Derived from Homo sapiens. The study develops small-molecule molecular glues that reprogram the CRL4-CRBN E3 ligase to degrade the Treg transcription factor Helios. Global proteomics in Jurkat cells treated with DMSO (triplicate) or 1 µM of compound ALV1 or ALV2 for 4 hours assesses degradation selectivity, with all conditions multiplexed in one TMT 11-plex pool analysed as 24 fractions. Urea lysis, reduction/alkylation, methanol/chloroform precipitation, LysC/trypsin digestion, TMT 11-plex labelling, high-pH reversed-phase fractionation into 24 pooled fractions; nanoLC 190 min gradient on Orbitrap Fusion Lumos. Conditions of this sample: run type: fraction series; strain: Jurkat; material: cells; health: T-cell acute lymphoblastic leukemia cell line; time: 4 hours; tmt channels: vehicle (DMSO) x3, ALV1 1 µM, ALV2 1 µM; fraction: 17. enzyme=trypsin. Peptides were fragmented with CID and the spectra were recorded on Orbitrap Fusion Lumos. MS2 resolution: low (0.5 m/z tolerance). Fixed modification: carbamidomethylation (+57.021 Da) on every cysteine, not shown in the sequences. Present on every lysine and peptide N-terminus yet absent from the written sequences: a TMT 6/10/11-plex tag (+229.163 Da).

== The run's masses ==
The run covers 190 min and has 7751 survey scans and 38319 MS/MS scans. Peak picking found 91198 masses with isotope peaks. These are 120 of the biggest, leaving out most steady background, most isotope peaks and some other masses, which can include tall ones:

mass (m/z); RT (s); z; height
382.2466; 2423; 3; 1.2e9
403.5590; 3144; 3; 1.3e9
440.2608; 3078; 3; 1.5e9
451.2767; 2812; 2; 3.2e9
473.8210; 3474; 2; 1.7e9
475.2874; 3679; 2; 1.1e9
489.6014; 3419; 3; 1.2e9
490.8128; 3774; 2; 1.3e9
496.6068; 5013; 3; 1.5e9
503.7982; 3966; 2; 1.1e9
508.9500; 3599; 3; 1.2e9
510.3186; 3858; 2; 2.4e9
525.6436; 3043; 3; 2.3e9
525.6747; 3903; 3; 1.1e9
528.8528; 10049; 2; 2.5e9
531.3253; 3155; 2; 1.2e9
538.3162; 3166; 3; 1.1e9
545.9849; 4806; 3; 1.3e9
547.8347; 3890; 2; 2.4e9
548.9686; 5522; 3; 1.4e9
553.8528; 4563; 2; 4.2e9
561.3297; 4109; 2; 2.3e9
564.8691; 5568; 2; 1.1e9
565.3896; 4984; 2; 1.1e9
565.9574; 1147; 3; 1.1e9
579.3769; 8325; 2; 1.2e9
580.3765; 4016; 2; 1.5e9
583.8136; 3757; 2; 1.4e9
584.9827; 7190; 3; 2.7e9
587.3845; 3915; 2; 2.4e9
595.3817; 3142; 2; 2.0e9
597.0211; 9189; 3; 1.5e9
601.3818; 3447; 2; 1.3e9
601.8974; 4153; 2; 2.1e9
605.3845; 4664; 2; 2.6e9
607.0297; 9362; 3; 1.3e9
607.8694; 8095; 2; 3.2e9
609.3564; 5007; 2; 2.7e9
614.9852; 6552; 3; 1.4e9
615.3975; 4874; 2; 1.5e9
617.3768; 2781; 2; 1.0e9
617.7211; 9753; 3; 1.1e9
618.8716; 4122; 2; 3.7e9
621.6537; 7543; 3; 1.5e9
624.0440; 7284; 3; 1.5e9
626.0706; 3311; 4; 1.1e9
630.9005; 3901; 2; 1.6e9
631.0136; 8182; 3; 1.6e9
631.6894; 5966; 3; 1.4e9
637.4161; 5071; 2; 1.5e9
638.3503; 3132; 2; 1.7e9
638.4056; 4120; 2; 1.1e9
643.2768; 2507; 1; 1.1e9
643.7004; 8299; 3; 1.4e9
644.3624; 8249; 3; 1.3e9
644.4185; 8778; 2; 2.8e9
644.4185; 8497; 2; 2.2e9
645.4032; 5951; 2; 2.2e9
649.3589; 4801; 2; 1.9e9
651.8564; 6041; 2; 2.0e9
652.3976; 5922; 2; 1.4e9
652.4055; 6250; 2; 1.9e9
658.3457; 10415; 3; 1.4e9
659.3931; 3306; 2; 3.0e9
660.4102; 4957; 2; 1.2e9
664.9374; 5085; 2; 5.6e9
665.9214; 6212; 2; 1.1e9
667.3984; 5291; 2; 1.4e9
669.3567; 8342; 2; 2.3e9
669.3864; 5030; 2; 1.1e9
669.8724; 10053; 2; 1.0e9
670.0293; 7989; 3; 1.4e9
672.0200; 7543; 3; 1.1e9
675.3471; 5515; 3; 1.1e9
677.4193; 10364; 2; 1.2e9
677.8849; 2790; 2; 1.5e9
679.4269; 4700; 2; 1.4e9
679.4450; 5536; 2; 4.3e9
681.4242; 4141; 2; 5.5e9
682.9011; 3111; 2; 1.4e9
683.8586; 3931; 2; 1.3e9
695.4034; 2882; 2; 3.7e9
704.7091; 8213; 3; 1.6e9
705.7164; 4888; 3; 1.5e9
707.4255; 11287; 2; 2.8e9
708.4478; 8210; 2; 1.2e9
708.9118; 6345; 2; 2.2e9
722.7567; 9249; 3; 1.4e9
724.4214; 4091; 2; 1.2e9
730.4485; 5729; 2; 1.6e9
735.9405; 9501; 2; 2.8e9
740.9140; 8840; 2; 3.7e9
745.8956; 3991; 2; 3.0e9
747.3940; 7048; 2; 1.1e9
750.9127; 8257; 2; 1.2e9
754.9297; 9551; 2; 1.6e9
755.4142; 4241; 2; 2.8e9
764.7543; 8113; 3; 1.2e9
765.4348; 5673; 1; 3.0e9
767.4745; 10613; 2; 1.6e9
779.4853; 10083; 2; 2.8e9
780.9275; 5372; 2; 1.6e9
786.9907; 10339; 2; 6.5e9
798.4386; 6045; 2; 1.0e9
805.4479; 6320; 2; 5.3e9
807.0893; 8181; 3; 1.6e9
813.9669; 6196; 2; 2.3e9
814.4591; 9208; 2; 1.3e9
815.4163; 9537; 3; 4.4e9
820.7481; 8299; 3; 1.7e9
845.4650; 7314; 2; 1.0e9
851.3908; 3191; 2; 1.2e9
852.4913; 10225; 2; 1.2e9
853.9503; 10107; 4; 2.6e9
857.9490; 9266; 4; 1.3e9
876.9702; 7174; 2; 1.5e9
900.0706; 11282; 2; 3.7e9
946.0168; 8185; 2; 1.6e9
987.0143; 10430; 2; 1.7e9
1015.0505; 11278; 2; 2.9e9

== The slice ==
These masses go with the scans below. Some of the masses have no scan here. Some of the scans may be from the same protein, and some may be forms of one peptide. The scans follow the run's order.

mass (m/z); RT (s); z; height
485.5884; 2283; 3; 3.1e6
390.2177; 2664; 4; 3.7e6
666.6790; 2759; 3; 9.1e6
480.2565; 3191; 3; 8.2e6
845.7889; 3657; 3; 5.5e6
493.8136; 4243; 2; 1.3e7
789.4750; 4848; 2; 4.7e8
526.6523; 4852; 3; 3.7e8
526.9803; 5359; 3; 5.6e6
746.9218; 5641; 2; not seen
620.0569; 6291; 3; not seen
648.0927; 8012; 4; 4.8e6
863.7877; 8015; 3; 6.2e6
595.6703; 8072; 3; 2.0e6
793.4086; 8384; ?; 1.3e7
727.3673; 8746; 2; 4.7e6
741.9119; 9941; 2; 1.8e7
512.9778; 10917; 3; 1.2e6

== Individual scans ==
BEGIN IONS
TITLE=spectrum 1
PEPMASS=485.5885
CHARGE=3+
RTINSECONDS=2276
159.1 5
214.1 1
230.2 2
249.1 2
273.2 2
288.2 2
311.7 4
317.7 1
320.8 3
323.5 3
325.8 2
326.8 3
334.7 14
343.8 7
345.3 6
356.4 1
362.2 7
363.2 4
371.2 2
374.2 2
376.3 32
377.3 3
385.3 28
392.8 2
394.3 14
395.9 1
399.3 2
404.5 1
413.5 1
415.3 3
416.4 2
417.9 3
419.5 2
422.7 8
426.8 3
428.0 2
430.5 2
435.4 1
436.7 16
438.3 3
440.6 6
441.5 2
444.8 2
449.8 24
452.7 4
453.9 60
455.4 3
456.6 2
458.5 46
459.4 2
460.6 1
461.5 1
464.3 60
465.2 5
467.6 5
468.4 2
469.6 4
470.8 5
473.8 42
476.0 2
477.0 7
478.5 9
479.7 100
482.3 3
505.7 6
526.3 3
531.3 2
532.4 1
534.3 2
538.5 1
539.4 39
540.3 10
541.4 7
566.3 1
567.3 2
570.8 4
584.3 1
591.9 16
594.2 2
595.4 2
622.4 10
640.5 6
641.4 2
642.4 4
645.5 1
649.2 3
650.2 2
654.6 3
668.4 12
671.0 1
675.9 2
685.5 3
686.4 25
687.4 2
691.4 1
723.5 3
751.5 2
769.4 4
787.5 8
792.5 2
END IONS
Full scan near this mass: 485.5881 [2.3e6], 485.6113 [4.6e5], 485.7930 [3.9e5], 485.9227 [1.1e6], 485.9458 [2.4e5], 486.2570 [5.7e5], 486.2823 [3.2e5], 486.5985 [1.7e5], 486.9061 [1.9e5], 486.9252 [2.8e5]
Ions assigned:
m/z 376.3: y1 +K
m/z 539.4: y2 +Y
m/z 686.4: y3 +M(ox)
m/z 787.5: y4 +T
m/z 394.3: y4^2
m/z 345.3: b1 +D
m/z 482.3: b2 +H
m/z 668.4: b3 +W
m/z 334.7: b3^2
m/z 769.4: b4 +T
m/z 458.5: b5^2 +M(ox)
m/z 478.5: y5-H2O^2
m/z 464.3: b2-H2O
m/z 449.8: b5-H2O^2
m/z 385.3: b4^2 or y4-H2O^2
m/z 479.7: precursor-H2O^3
m/z 159.1: imm W
m/z 377.3: y1 isotope
m/z 465.2: b2-H2O isotope
m/z 687.4: y3 isotope
Candidate sequences: {"DHWTM(ox)YK": "99%"}
Protein: WASH complex subunit 4 (WASHC4, Q2M389)

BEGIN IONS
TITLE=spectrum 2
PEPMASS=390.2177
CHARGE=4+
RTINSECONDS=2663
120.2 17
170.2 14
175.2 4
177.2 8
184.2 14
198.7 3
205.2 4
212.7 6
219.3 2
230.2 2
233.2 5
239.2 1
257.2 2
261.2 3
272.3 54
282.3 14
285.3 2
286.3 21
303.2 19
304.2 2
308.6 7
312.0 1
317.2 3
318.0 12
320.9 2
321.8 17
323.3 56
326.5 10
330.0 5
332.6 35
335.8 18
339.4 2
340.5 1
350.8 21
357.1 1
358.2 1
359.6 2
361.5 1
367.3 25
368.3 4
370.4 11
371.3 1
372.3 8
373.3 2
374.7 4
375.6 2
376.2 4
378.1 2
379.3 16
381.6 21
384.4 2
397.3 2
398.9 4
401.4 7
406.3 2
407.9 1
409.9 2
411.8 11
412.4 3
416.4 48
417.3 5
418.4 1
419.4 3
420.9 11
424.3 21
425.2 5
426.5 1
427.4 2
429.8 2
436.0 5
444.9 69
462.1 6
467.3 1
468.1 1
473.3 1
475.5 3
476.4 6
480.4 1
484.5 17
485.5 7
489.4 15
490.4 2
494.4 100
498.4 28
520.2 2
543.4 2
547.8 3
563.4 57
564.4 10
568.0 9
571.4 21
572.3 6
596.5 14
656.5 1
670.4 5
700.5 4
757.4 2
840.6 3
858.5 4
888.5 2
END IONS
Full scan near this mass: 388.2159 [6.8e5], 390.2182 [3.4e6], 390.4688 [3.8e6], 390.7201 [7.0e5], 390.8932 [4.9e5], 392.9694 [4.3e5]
Ions assigned:
m/z 175.2: y1 +R
m/z 303.2: y2 +Q
m/z 416.4: y3 +L
m/z 563.4: y4 +F
m/z 282.3: y4^2
m/z 700.5: y5 +H
m/z 350.8: y5^2
m/z 401.4: y6^2 +T
m/z 444.9: y7^2 +S
m/z 494.4: y8^2 +V
m/z 568.0: y9^2 +F
m/z 596.5: y10^2 +G
m/z 367.3: b1 +H
m/z 184.2: b1^2
m/z 424.3: b2 +G
m/z 212.7: b2^2
m/z 571.4: b3 +F
m/z 670.4: b4 +V
m/z 335.8: b4^2
m/z 858.5: b6 +ST
m/z 498.4: b7^2 +H
m/z 332.6: b7^3
m/z 370.4: b5-H2O^2
m/z 420.9: b6-H2O^2
m/z 489.4: b7-H2O^2
m/z 339.4: a1
m/z 286.3: b3^2 or y2-NH3
m/z 379.3: b5^2 or y9^3
m/z 120.2: imm F
m/z 368.3: b1 isotope
m/z 417.3: y3 isotope
m/z 425.2: b2 isotope
m/z 564.4: y4 isotope
m/z 572.3: b3 isotope
Candidate sequences: {"HGFVSTHFLQR": "99%"}
Protein: Nuclear receptor coactivator 3 (NCOA3, Q9Y6Q9)

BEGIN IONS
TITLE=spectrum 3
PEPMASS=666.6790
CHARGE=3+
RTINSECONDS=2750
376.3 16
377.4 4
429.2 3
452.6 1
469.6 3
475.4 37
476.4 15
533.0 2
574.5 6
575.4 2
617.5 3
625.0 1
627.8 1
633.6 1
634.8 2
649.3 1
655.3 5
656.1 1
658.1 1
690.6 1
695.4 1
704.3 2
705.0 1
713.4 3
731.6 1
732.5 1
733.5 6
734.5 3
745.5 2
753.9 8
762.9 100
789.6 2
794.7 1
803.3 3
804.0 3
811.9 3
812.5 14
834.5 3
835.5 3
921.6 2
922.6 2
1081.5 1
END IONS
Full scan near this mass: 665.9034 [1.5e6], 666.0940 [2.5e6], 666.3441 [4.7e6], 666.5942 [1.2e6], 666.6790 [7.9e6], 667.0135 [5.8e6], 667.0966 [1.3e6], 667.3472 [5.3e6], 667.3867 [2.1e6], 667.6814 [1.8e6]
Ions assigned:
m/z 376.3: y1 +K
m/z 475.4: y2 +V
m/z 574.5: y3 +V
m/z 834.5: b6
m/z 921.6: b7 +S
m/z 1081.5: b8 +C
m/z 811.9: b14^2
m/z 377.4: y1 isotope
m/z 476.4: y2 isotope
m/z 575.4: y3 isotope
Candidate sequences: {"DTSSITSCGDGNVVK": "99%"}
Protein: Nuclear receptor coactivator 3 (NCOA3, Q9Y6Q9)

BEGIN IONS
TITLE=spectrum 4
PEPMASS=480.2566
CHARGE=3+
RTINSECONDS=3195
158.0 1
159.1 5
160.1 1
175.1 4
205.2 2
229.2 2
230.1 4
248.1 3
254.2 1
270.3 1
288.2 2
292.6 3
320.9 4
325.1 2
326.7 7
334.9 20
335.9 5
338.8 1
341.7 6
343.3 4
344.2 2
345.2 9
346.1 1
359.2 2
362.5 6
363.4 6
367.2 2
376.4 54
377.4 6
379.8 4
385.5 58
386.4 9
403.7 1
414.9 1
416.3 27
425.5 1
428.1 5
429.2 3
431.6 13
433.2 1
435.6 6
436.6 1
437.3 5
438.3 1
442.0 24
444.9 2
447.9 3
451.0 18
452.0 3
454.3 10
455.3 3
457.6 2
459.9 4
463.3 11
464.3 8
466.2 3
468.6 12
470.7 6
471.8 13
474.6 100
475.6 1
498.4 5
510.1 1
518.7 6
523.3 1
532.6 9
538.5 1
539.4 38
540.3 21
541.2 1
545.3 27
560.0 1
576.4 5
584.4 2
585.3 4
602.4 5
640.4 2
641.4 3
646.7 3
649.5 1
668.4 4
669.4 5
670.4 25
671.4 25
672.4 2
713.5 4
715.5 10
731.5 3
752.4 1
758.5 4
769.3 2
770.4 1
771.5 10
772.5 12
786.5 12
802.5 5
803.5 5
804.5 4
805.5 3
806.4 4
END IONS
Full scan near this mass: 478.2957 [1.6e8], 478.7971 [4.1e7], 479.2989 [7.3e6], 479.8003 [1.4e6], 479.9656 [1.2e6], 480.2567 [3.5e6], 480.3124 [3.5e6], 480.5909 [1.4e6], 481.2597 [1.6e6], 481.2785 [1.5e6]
Relative to scan 1, the neutral mass is about 16.00 Da lighter. Shared peaks include scan 1's b1, b3, b3^2, y1 and y2. Shifted by that mass: scan 1's y3 to 670.4, y4 to 771.5.
Ions assigned:
m/z 376.4: y1 +K
m/z 539.4: y2 +Y
m/z 670.4: y3 +M
m/z 771.5: y4 +T
m/z 345.2: b1 +D
m/z 668.4: b3 +HW
m/z 334.9: b3^2
m/z 385.5: b4^2 +T
m/z 451.0: b5^2 +M
m/z 532.6: b6^2 +Y
m/z 454.3: a2
m/z 640.4: a3
m/z 474.6: precursor-H2O^3
m/z 159.1: imm W
m/z 377.4: y1 isotope
Candidate sequences: {"DHWTMYK": "95%"}
Protein: WASH complex subunit 4 (WASHC4, Q2M389)

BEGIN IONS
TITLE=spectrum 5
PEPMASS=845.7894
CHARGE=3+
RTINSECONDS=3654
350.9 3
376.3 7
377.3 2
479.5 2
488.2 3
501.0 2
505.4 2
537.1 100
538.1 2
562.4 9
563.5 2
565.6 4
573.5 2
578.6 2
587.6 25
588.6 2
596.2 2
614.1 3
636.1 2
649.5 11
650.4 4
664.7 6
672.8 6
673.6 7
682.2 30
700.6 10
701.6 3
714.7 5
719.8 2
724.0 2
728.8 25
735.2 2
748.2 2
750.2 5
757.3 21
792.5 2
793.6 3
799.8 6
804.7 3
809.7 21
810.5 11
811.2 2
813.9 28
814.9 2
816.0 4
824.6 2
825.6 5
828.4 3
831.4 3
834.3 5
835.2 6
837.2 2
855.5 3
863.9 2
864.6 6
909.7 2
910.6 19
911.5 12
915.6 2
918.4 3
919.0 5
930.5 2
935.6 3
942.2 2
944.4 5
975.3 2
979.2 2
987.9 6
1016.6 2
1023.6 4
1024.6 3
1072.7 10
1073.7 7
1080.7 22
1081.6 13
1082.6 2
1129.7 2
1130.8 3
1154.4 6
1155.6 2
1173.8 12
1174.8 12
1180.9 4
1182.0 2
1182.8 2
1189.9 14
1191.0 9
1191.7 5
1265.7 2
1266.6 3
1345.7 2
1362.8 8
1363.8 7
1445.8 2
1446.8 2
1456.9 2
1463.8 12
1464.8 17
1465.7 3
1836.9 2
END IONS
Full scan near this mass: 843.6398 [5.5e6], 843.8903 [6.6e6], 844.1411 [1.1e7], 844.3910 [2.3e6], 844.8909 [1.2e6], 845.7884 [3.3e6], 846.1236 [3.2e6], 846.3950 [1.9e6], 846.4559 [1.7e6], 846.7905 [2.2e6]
Ions assigned:
m/z 376.3: y1 +K
m/z 505.4: y2 +E
m/z 562.4: y3 +G
m/z 649.5: y4 +S
m/z 809.7: y5 +C
m/z 910.6: y6 +T
m/z 1023.6: y7 +L
m/z 1265.7: y10 +GQG
m/z 1362.8: y11 +P
m/z 682.2: y11^2
m/z 1463.8: y12 +T
m/z 918.4: y15^2 +PCD
m/z 700.6: b2 +KL
m/z 350.9: b2^2
m/z 479.5: b4^2 +PC
m/z 1072.7: b5 +D
m/z 537.1: b5^2
m/z 1173.8: b6 +T
m/z 664.7: b8^2 +PG
m/z 728.8: b9^2 +Q
m/z 757.3: b10^2 +G
m/z 813.9: b11^2 +L
m/z 792.5: y5-NH3
m/z 1191.7: y9-NH3
m/z 1446.8: y12-NH3
m/z 587.6: b1 or b6^2
m/z 1080.7: y8 or b16^2
m/z 377.3: y1 isotope
m/z 563.5: y3 isotope
m/z 650.4: y4 isotope
m/z 701.6: b2 isotope
m/z 810.5: y5 isotope
m/z 911.5: y6 isotope
m/z 1024.6: y7 isotope
m/z 1073.7: b5 isotope
m/z 1363.8: y11 isotope
Candidate sequences: {"KLPCDTPGQGLTCSGEK": "99%"}
Protein: Nuclear receptor coactivator 3 (NCOA3, Q9Y6Q9)

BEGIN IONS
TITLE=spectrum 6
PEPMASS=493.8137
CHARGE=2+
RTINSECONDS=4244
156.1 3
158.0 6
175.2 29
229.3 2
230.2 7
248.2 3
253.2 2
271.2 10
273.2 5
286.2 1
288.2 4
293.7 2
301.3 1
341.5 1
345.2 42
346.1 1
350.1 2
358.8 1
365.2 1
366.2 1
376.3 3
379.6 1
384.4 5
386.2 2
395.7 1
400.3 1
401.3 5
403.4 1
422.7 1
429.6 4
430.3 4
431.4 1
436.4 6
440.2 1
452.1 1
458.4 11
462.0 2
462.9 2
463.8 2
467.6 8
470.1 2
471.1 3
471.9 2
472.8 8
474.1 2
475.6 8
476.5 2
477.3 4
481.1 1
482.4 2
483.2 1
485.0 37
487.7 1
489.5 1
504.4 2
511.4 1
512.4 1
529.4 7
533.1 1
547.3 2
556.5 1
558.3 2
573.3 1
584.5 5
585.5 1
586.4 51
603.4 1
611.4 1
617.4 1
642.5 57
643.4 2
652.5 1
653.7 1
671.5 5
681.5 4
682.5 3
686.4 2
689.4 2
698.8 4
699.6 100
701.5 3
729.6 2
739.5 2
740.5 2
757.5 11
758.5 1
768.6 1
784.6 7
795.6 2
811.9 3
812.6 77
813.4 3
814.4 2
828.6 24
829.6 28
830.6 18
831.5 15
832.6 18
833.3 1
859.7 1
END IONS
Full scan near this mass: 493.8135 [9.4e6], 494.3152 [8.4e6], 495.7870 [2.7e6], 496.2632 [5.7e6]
Ions assigned:
m/z 175.2: y1 +R
m/z 288.2: y2 +L
m/z 642.5: y6
m/z 699.6: b5
m/z 812.6: b6 +L
m/z 271.2: y2-NH3
m/z 681.5: b5-H2O
m/z 430.3: a2
m/z 671.5: a5
m/z 345.2: y3 or b1
m/z 458.4: b2 or y4
m/z 485.0: precursor-H2O^2
m/z 643.4: y6 isotope
m/z 813.4: b6 isotope
Candidate sequences: {"DLAIGLR": "99%"}
Protein: WD repeat-containing protein 35 (WDR35, Q9P2L0)

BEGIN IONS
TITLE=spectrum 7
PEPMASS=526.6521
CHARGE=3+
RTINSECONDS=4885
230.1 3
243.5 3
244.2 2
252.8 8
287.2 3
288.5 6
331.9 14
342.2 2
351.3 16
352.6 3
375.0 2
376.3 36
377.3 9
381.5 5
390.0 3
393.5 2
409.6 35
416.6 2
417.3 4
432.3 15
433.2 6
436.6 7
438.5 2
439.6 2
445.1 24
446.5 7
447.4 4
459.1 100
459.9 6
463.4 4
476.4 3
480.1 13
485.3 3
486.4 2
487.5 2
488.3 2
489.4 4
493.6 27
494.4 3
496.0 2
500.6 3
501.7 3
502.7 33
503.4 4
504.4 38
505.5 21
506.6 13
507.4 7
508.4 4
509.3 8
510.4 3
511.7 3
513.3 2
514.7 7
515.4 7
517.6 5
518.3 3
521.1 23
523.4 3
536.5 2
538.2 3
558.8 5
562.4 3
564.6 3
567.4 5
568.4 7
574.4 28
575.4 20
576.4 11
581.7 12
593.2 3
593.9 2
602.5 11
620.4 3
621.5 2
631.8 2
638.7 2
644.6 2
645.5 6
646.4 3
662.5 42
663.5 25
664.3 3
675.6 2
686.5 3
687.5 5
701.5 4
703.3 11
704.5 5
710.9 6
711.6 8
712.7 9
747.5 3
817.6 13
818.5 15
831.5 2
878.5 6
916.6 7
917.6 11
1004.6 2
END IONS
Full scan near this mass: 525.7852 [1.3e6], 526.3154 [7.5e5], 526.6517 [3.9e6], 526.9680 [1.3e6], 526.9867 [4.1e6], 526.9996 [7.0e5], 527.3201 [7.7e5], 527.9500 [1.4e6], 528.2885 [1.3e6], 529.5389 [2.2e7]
Ions assigned:
m/z 376.3: y1 +K
m/z 504.4: y2 +Q
m/z 662.5: y4 +SA
m/z 331.9: y4^2
m/z 476.4: b2 +FV
m/z 817.6: b5 +VQN
m/z 409.6: b5^2
m/z 916.6: b6 +V
m/z 459.1: b6^2
m/z 686.5: b4-NH3
m/z 502.7: y7^2 or b7^2
m/z 575.4: y3 or b3
Candidate sequences: {"FVVQNVSAQK": "99%"}
Protein: Heat shock protein 105 kDa (HSPH1, Q92598)

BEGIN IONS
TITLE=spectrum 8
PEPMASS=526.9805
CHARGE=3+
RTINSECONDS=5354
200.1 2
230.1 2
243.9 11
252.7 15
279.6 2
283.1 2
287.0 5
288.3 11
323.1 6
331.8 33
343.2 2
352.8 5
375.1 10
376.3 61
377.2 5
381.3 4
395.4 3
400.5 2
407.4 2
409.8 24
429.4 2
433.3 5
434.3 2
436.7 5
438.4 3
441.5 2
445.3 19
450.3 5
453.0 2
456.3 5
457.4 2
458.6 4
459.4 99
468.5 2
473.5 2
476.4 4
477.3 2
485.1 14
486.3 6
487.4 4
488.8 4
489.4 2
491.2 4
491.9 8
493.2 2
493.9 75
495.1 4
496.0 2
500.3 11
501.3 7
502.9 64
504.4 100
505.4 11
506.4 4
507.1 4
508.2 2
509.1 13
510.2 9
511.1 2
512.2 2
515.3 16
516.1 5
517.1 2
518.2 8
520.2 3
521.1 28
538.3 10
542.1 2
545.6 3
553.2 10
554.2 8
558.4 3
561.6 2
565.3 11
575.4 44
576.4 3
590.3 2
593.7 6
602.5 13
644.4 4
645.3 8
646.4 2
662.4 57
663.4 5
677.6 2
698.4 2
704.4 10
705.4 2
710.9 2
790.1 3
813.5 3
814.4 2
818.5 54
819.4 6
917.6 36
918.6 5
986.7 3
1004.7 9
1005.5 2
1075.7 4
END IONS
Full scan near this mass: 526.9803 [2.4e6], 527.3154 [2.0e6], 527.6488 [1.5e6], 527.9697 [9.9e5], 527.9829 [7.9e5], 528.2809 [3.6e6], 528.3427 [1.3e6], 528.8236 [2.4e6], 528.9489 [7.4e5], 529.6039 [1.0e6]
Ions assigned:
m/z 376.3: y1 +K
m/z 504.4: y2 +Q
m/z 252.7: y2^2
m/z 662.4: y4 +SA
m/z 331.8: y4^2
m/z 381.3: y5^2 +V
m/z 438.4: y6^2 +N
m/z 476.4: b2 +FV
m/z 704.4: b4 +VQ(deam)
m/z 818.5: b5 +N
m/z 409.8: b5^2
m/z 917.6: b6 +V
m/z 459.4: b6^2
m/z 1075.7: b8 +SA
m/z 538.3: b8^2
m/z 602.5: b9^2 +Q
m/z 644.4: y4-H2O
m/z 288.3: y3^2 or b3^2
m/z 493.9: b7-H2O^2 or y7-H2O^2
m/z 502.9: y7^2 or b7^2
m/z 575.4: y3 or b3
m/z 1004.7: y7 or b7
m/z 521.1: precursor-H2O^3
m/z 505.4: y2 isotope
m/z 663.4: y4 isotope
m/z 705.4: b4 isotope
m/z 819.4: b5 isotope
m/z 918.6: b6 isotope
Candidate sequences: {"FVVQ(deam)NVSAQK": "40%"}
Protein: Heat shock protein 105 kDa (HSPH1, Q92598), if the peptide is right

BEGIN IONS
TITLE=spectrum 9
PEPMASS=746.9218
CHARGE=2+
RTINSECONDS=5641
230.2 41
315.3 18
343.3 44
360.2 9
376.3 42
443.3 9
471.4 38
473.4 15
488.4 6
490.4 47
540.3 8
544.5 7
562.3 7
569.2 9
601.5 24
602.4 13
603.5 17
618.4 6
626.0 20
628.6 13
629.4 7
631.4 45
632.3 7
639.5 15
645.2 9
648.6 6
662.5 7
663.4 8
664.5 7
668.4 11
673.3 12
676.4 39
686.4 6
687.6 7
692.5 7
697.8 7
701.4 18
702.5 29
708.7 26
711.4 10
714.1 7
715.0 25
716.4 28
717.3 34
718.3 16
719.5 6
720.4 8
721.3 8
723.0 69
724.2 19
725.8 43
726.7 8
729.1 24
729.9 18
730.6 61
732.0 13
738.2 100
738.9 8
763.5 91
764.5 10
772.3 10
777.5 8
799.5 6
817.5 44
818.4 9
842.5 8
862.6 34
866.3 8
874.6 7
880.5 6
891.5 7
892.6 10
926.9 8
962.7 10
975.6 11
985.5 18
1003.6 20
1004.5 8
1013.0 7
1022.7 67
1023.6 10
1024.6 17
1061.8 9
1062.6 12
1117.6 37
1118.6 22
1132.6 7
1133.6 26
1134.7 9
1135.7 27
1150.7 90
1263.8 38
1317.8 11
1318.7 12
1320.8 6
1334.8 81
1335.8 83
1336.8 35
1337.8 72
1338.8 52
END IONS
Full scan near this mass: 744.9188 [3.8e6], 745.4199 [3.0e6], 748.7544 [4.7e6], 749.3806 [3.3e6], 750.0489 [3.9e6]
Ions assigned:
m/z 376.3: y1 +K
m/z 490.4: y2 +N
m/z 676.4: y3 +W
m/z 763.5: y4 +S
m/z 862.6: y5 +V
m/z 1022.7: y6 +C
m/z 1150.7: y7 +Q
m/z 343.3: b1 +L
m/z 471.4: b2 +Q
m/z 631.4: b3 +C
m/z 730.6: b4 +V
m/z 817.5: b5 +S
m/z 1003.6: b6 +W
m/z 1117.6: b7 +N
m/z 473.4: y2-NH3
m/z 1132.6: y7-H2O
m/z 1133.6: y7-NH3
m/z 799.5: b5-H2O
m/z 985.5: b6-H2O
m/z 315.3: a1
m/z 443.3: a2
m/z 603.5: a3
m/z 975.6: a6
m/z 738.2: precursor-H2O^2
m/z 632.3: b3 isotope
m/z 764.5: y4 isotope
m/z 818.4: b5 isotope
m/z 1023.6: y6 isotope
m/z 1118.6: b7 isotope
m/z 1134.7: y7-NH3 isotope
Candidate sequences: {"LQCVSWNK": "99%"}
Protein: WD repeat-containing protein 35 (WDR35, Q9P2L0)

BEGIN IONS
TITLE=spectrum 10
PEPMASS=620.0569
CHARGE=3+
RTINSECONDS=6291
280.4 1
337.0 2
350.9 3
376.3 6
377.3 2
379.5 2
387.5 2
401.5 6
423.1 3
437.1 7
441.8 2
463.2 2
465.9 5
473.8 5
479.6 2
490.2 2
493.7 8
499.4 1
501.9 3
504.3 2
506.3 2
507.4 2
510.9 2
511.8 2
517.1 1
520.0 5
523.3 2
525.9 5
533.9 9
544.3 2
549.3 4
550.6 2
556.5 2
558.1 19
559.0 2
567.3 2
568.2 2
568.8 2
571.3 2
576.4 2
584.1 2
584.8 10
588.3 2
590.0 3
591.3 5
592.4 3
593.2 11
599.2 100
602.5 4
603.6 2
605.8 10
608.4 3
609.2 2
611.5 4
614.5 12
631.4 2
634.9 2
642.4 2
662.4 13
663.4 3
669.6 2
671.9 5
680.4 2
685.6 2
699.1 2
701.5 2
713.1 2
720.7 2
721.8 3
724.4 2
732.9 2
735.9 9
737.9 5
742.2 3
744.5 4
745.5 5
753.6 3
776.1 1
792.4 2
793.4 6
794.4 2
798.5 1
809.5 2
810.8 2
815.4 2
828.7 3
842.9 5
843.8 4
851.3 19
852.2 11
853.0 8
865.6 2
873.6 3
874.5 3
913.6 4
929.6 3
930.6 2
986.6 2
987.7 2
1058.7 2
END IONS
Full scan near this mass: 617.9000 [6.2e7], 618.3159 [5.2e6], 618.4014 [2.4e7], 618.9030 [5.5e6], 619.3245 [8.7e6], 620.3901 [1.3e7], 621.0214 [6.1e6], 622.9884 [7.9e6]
Ions assigned:
m/z 744.5: y6
m/z 873.6: y7 +E
m/z 558.1: b6^2
m/z 735.9: b9^2 +INQ
m/z 662.4: b8-H2O^2
m/z 605.8: b7-H2O^2 or b7-NH3^2
Candidate sequences: {"KLTALEINQITR": "99%"}
Protein: WD repeat-containing protein 35 (WDR35, Q9P2L0)

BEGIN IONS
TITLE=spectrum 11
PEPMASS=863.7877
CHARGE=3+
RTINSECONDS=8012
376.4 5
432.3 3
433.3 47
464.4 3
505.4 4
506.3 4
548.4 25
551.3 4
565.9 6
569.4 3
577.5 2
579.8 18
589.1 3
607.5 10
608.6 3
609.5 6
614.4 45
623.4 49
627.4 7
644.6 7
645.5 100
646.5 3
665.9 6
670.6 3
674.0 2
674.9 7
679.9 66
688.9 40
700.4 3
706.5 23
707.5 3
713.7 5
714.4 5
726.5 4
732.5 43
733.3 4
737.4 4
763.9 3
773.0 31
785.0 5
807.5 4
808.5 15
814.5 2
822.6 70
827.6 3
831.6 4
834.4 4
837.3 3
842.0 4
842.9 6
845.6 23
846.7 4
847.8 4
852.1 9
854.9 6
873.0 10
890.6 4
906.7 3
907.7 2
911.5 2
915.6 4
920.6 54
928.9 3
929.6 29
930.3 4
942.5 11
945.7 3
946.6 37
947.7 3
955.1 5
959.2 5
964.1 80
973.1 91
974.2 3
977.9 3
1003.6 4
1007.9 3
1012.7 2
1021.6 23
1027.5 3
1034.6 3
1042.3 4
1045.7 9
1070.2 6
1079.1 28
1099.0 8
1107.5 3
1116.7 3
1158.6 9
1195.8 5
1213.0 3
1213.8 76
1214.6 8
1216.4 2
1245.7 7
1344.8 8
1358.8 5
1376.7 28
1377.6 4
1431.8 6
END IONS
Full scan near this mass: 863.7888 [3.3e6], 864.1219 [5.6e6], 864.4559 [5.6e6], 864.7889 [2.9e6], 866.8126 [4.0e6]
Ions assigned:
m/z 376.4: y1 +K
m/z 433.3: y2 +G
m/z 548.4: y3 +N(deam)
m/z 645.5: y4 +P
m/z 732.5: y5 +S
m/z 845.6: y6 +L
m/z 946.6: y7 +T
m/z 1045.7: y8 +V
m/z 1116.7: y9 +A
m/z 1213.8: y10 +P
m/z 607.5: y10^2
m/z 1344.8: y11 +M
m/z 1431.8: y12 +S
m/z 785.0: y13^2 +H
m/z 942.5: y16^2 +PSM
m/z 577.5: b3 +YIA
m/z 706.5: b4 +E
m/z 890.6: b6 +PS
m/z 1158.6: b8 +MH
m/z 579.8: b8^2
m/z 1245.7: b9 +S
m/z 623.4: b9^2
m/z 1376.7: b10 +M
m/z 688.9: b10^2
m/z 737.4: b11^2 +P
m/z 773.0: b12^2 +A
m/z 822.6: b13^2 +V
m/z 873.0: b14^2 +T
m/z 973.1: b16^2 +LS
m/z 1079.1: b18^2 +PN(deam)
m/z 627.4: y4-H2O
m/z 714.4: y5-H2O
m/z 827.6: y6-H2O
m/z 1003.6: b7-H2O
m/z 1358.8: b10-H2O
m/z 679.9: b10-H2O^2
m/z 920.6: b15-H2O^2
m/z 964.1: b16-H2O^2
m/z 929.6: b15^2 or y7-NH3
m/z 1021.6: b7 or b17^2
m/z 646.5: y4 isotope
m/z 733.3: y5 isotope
m/z 846.7: y6 isotope
m/z 947.7: y7 isotope
m/z 1214.6: y10 isotope
m/z 1377.6: b10 isotope
Candidate sequences: {"YIAEPSMHSMPAVTLSPN(deam)GK": "99%"}
Protein: Pre-mRNA-processing factor 17 (CDC40, O60508)

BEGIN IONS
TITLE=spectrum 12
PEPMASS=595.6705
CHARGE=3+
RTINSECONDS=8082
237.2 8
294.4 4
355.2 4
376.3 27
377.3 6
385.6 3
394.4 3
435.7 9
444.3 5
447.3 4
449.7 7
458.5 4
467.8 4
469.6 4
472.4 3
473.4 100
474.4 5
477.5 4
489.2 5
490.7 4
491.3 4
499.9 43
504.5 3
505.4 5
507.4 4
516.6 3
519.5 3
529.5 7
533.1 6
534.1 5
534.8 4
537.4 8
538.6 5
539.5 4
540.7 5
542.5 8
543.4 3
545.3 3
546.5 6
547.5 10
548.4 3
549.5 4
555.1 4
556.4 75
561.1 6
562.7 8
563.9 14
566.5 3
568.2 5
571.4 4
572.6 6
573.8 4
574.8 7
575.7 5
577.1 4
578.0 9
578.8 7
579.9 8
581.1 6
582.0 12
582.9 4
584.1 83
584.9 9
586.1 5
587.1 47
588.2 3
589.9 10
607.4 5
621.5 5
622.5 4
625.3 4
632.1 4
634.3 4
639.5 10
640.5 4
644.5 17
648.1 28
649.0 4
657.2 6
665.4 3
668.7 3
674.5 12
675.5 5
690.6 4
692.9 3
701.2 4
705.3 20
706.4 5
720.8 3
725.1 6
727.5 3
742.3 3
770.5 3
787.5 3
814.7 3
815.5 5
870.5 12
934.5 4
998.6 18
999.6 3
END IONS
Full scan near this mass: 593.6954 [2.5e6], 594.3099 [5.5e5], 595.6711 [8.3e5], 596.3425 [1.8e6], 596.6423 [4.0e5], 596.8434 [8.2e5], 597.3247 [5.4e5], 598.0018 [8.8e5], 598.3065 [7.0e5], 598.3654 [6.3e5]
Ions assigned:
m/z 376.3: y1 +K
m/z 473.4: y2 +P
m/z 237.2: y2^2
m/z 674.5: y4 +SN
m/z 787.5: y5 +L
m/z 529.5: b2 +WI
m/z 644.5: b3 +D
m/z 870.5: b5 +PE
m/z 435.7: b5^2
m/z 998.6: b6 +Q
m/z 499.9: b6^2
m/z 556.4: b7^2 +L
m/z 705.3: b10^2 +SNP
m/z 547.5: b7-H2O^2
m/z 648.1: b9-H2O^2
m/z 589.9: precursor-H2O^3
m/z 377.3: y1 isotope
m/z 474.4: y2 isotope
m/z 675.5: y4 isotope
m/z 999.6: b6 isotope
Candidate sequences: {"WIDPEQLSNPK": "99%"}
Protein: Zinc finger protein ZIC 2 (ZIC2, O95409)

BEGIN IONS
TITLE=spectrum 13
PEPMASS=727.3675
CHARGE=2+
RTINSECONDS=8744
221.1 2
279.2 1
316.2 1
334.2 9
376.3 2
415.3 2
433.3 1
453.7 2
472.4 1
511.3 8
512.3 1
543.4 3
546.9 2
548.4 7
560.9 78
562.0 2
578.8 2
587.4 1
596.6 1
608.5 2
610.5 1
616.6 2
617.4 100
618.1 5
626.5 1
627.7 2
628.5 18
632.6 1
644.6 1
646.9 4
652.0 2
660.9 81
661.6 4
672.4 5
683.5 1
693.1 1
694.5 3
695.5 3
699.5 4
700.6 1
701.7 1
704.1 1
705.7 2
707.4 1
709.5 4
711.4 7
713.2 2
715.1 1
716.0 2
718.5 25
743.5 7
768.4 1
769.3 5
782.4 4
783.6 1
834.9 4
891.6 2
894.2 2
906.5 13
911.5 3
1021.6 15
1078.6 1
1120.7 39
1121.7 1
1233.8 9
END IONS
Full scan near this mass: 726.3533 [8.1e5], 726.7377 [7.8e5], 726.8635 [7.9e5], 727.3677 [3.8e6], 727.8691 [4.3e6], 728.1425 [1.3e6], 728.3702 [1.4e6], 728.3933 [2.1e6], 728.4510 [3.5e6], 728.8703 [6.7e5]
Ions assigned:
m/z 334.2: y3 +LSD
m/z 548.4: y5 +DV
m/z 711.4: y6 +Y
m/z 782.4: y7 +A
m/z 911.5: y8 +E
m/z 543.4: b3 +EIA
m/z 672.4: b4 +E
m/z 743.5: b5 +A
m/z 906.5: b6 +Y
m/z 1021.6: b7 +D
m/z 1120.7: b8 +V
m/z 1233.8: b9 +L
m/z 415.3: y4-H2O
m/z 718.5: precursor-H2O^2
m/z 1121.7: b8 isotope
Candidate sequences: {"EIAEAYDVLSD": "99%"}
Protein: DnaJ homolog subfamily B member 1 (DNAJB1, P25685) (or a close relative)

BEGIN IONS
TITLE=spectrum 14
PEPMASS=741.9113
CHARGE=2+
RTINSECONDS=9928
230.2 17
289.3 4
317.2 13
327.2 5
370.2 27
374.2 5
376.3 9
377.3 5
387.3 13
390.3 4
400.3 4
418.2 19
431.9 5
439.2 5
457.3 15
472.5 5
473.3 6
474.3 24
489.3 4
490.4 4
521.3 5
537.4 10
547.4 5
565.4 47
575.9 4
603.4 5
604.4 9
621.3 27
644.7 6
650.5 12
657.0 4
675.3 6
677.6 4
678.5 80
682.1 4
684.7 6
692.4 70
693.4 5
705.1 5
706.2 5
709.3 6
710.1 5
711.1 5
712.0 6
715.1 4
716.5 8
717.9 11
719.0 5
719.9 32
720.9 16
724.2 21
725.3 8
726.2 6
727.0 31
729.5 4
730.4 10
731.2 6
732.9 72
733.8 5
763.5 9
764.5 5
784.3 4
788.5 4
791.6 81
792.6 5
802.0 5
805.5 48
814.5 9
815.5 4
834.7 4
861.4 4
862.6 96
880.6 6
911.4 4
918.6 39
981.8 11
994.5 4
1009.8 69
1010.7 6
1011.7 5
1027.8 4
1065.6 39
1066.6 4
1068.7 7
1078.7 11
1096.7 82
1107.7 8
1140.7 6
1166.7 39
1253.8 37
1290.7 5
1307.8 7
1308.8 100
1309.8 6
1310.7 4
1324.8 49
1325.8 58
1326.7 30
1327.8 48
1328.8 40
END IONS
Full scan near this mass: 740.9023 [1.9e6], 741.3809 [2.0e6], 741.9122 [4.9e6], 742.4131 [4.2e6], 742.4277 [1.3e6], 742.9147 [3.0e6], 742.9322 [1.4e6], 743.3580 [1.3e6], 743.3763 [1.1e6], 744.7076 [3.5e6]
Ions assigned:
m/z 387.3: y3 +PDR
m/z 474.3: y4 +S
m/z 621.3: y5 +F
m/z 692.4: y6 +A
m/z 805.5: y7 +L
m/z 918.6: y8 +L
m/z 1065.6: y9 +F
m/z 1166.7: y10 +T
m/z 317.2: b1 +S
m/z 418.2: b2 +T
m/z 565.4: b3 +F
m/z 678.5: b4 +L
m/z 791.6: b5 +L
m/z 862.6: b6 +A
m/z 1009.8: b7 +F
m/z 1096.7: b8 +S
m/z 1308.8: b10 +PD
m/z 370.2: y3-NH3
m/z 457.3: y4-NH3
m/z 603.4: y5-H2O
m/z 604.4: y5-NH3
m/z 788.5: y7-NH3
m/z 400.3: b2-H2O
m/z 547.4: b3-H2O
m/z 1078.7: b8-H2O
m/z 1290.7: b10-H2O
m/z 289.3: a1
m/z 390.3: a2
m/z 537.4: a3
m/z 650.5: a4
m/z 763.5: a5
m/z 1068.7: a8
m/z 732.9: precursor-H2O^2
m/z 693.4: y6 isotope
m/z 792.6: b5 isotope
m/z 1010.7: b7 isotope
m/z 1066.6: y9 isotope
m/z 1309.8: b10 isotope
Candidate sequences: {"STFLLAFSPDR": "99%"}
Protein: Activating molecule in BECN1-regulated autophagy protein 1 (AMBRA1, Q9C0C7)

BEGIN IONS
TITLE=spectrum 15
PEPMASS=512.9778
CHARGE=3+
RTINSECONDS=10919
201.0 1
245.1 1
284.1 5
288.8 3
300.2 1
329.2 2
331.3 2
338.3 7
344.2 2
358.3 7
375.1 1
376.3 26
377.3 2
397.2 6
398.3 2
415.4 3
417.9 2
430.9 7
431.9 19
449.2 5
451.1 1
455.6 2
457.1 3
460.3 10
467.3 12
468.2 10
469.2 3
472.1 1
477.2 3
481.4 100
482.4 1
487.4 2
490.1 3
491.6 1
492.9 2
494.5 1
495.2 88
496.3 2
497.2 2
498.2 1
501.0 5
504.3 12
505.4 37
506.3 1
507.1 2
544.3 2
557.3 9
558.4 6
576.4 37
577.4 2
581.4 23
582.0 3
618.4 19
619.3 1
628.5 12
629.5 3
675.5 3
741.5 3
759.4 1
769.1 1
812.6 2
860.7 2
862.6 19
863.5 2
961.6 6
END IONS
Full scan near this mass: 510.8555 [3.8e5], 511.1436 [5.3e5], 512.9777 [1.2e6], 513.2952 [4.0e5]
Ions assigned:
m/z 376.3: y1 +K
m/z 576.4: y3 +AE
m/z 288.8: y3^2
m/z 675.5: y4 +V
m/z 338.3: y4^2
m/z 460.3: y6^2 +PF
m/z 618.4: b4
m/z 862.6: b6 +PF
m/z 431.9: b6^2
m/z 961.6: b7 +V
m/z 481.4: b7^2
m/z 505.4: y2 or b3
m/z 577.4: y3 isotope
m/z 619.3: b4 isotope
m/z 863.5: b6 isotope
Candidate sequences: {"FGALPFVAEK": "99%"}
Protein: Centrosomal protein CEP57L1 (CEP57L1, Q8IYX8)

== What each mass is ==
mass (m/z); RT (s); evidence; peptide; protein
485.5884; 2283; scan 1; DHWTM(ox)YK; WASHC4
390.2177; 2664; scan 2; HGFVSTHFLQR; NCOA3
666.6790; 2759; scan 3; DTSSITSCGDGNVVK; NCOA3
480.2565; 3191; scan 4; DHWTMYK; WASHC4
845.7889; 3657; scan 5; KLPCDTPGQGLTCSGEK; NCOA3
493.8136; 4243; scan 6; DLAIGLR; WDR35
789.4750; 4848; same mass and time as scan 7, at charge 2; FVVQNVSAQK; HSPH1
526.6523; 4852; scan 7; FVVQNVSAQK; HSPH1
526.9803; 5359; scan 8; FVVQ(deam)NVSAQK (only a guess); HSPH1, if the peptide is right
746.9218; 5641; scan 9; LQCVSWNK; WDR35
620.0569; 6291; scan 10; KLTALEINQITR; WDR35
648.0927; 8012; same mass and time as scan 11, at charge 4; YIAEPSMHSMPAVTLSPN(deam)GK; CDC40
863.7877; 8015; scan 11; YIAEPSMHSMPAVTLSPN(deam)GK; CDC40
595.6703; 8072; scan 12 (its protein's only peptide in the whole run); WIDPEQLSNPK; ZIC2 (rests on one peptide)
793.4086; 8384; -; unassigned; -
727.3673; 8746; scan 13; EIAEAYDVLSD; DNAJB1 (or a close relative)
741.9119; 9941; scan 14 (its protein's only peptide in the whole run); STFLLAFSPDR; AMBRA1 (rests on one peptide)
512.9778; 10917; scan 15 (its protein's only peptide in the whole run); FGALPFVAEK; CEP57L1 (rests on one peptide)

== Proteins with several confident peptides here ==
- Scans 2, 3 and 5: 3 peptides of Nuclear receptor coactivator 3 (NCOA3, Q9Y6Q9). These scans cover residues 19-35, 361-371 and 709-723 of its 1424 residues.
- Scans 6, 9 and 10: 3 peptides of WD repeat-containing protein 35 (WDR35, Q9P2L0). These scans cover residues 17-24, 459-470 and 768-774 of its 1181 residues.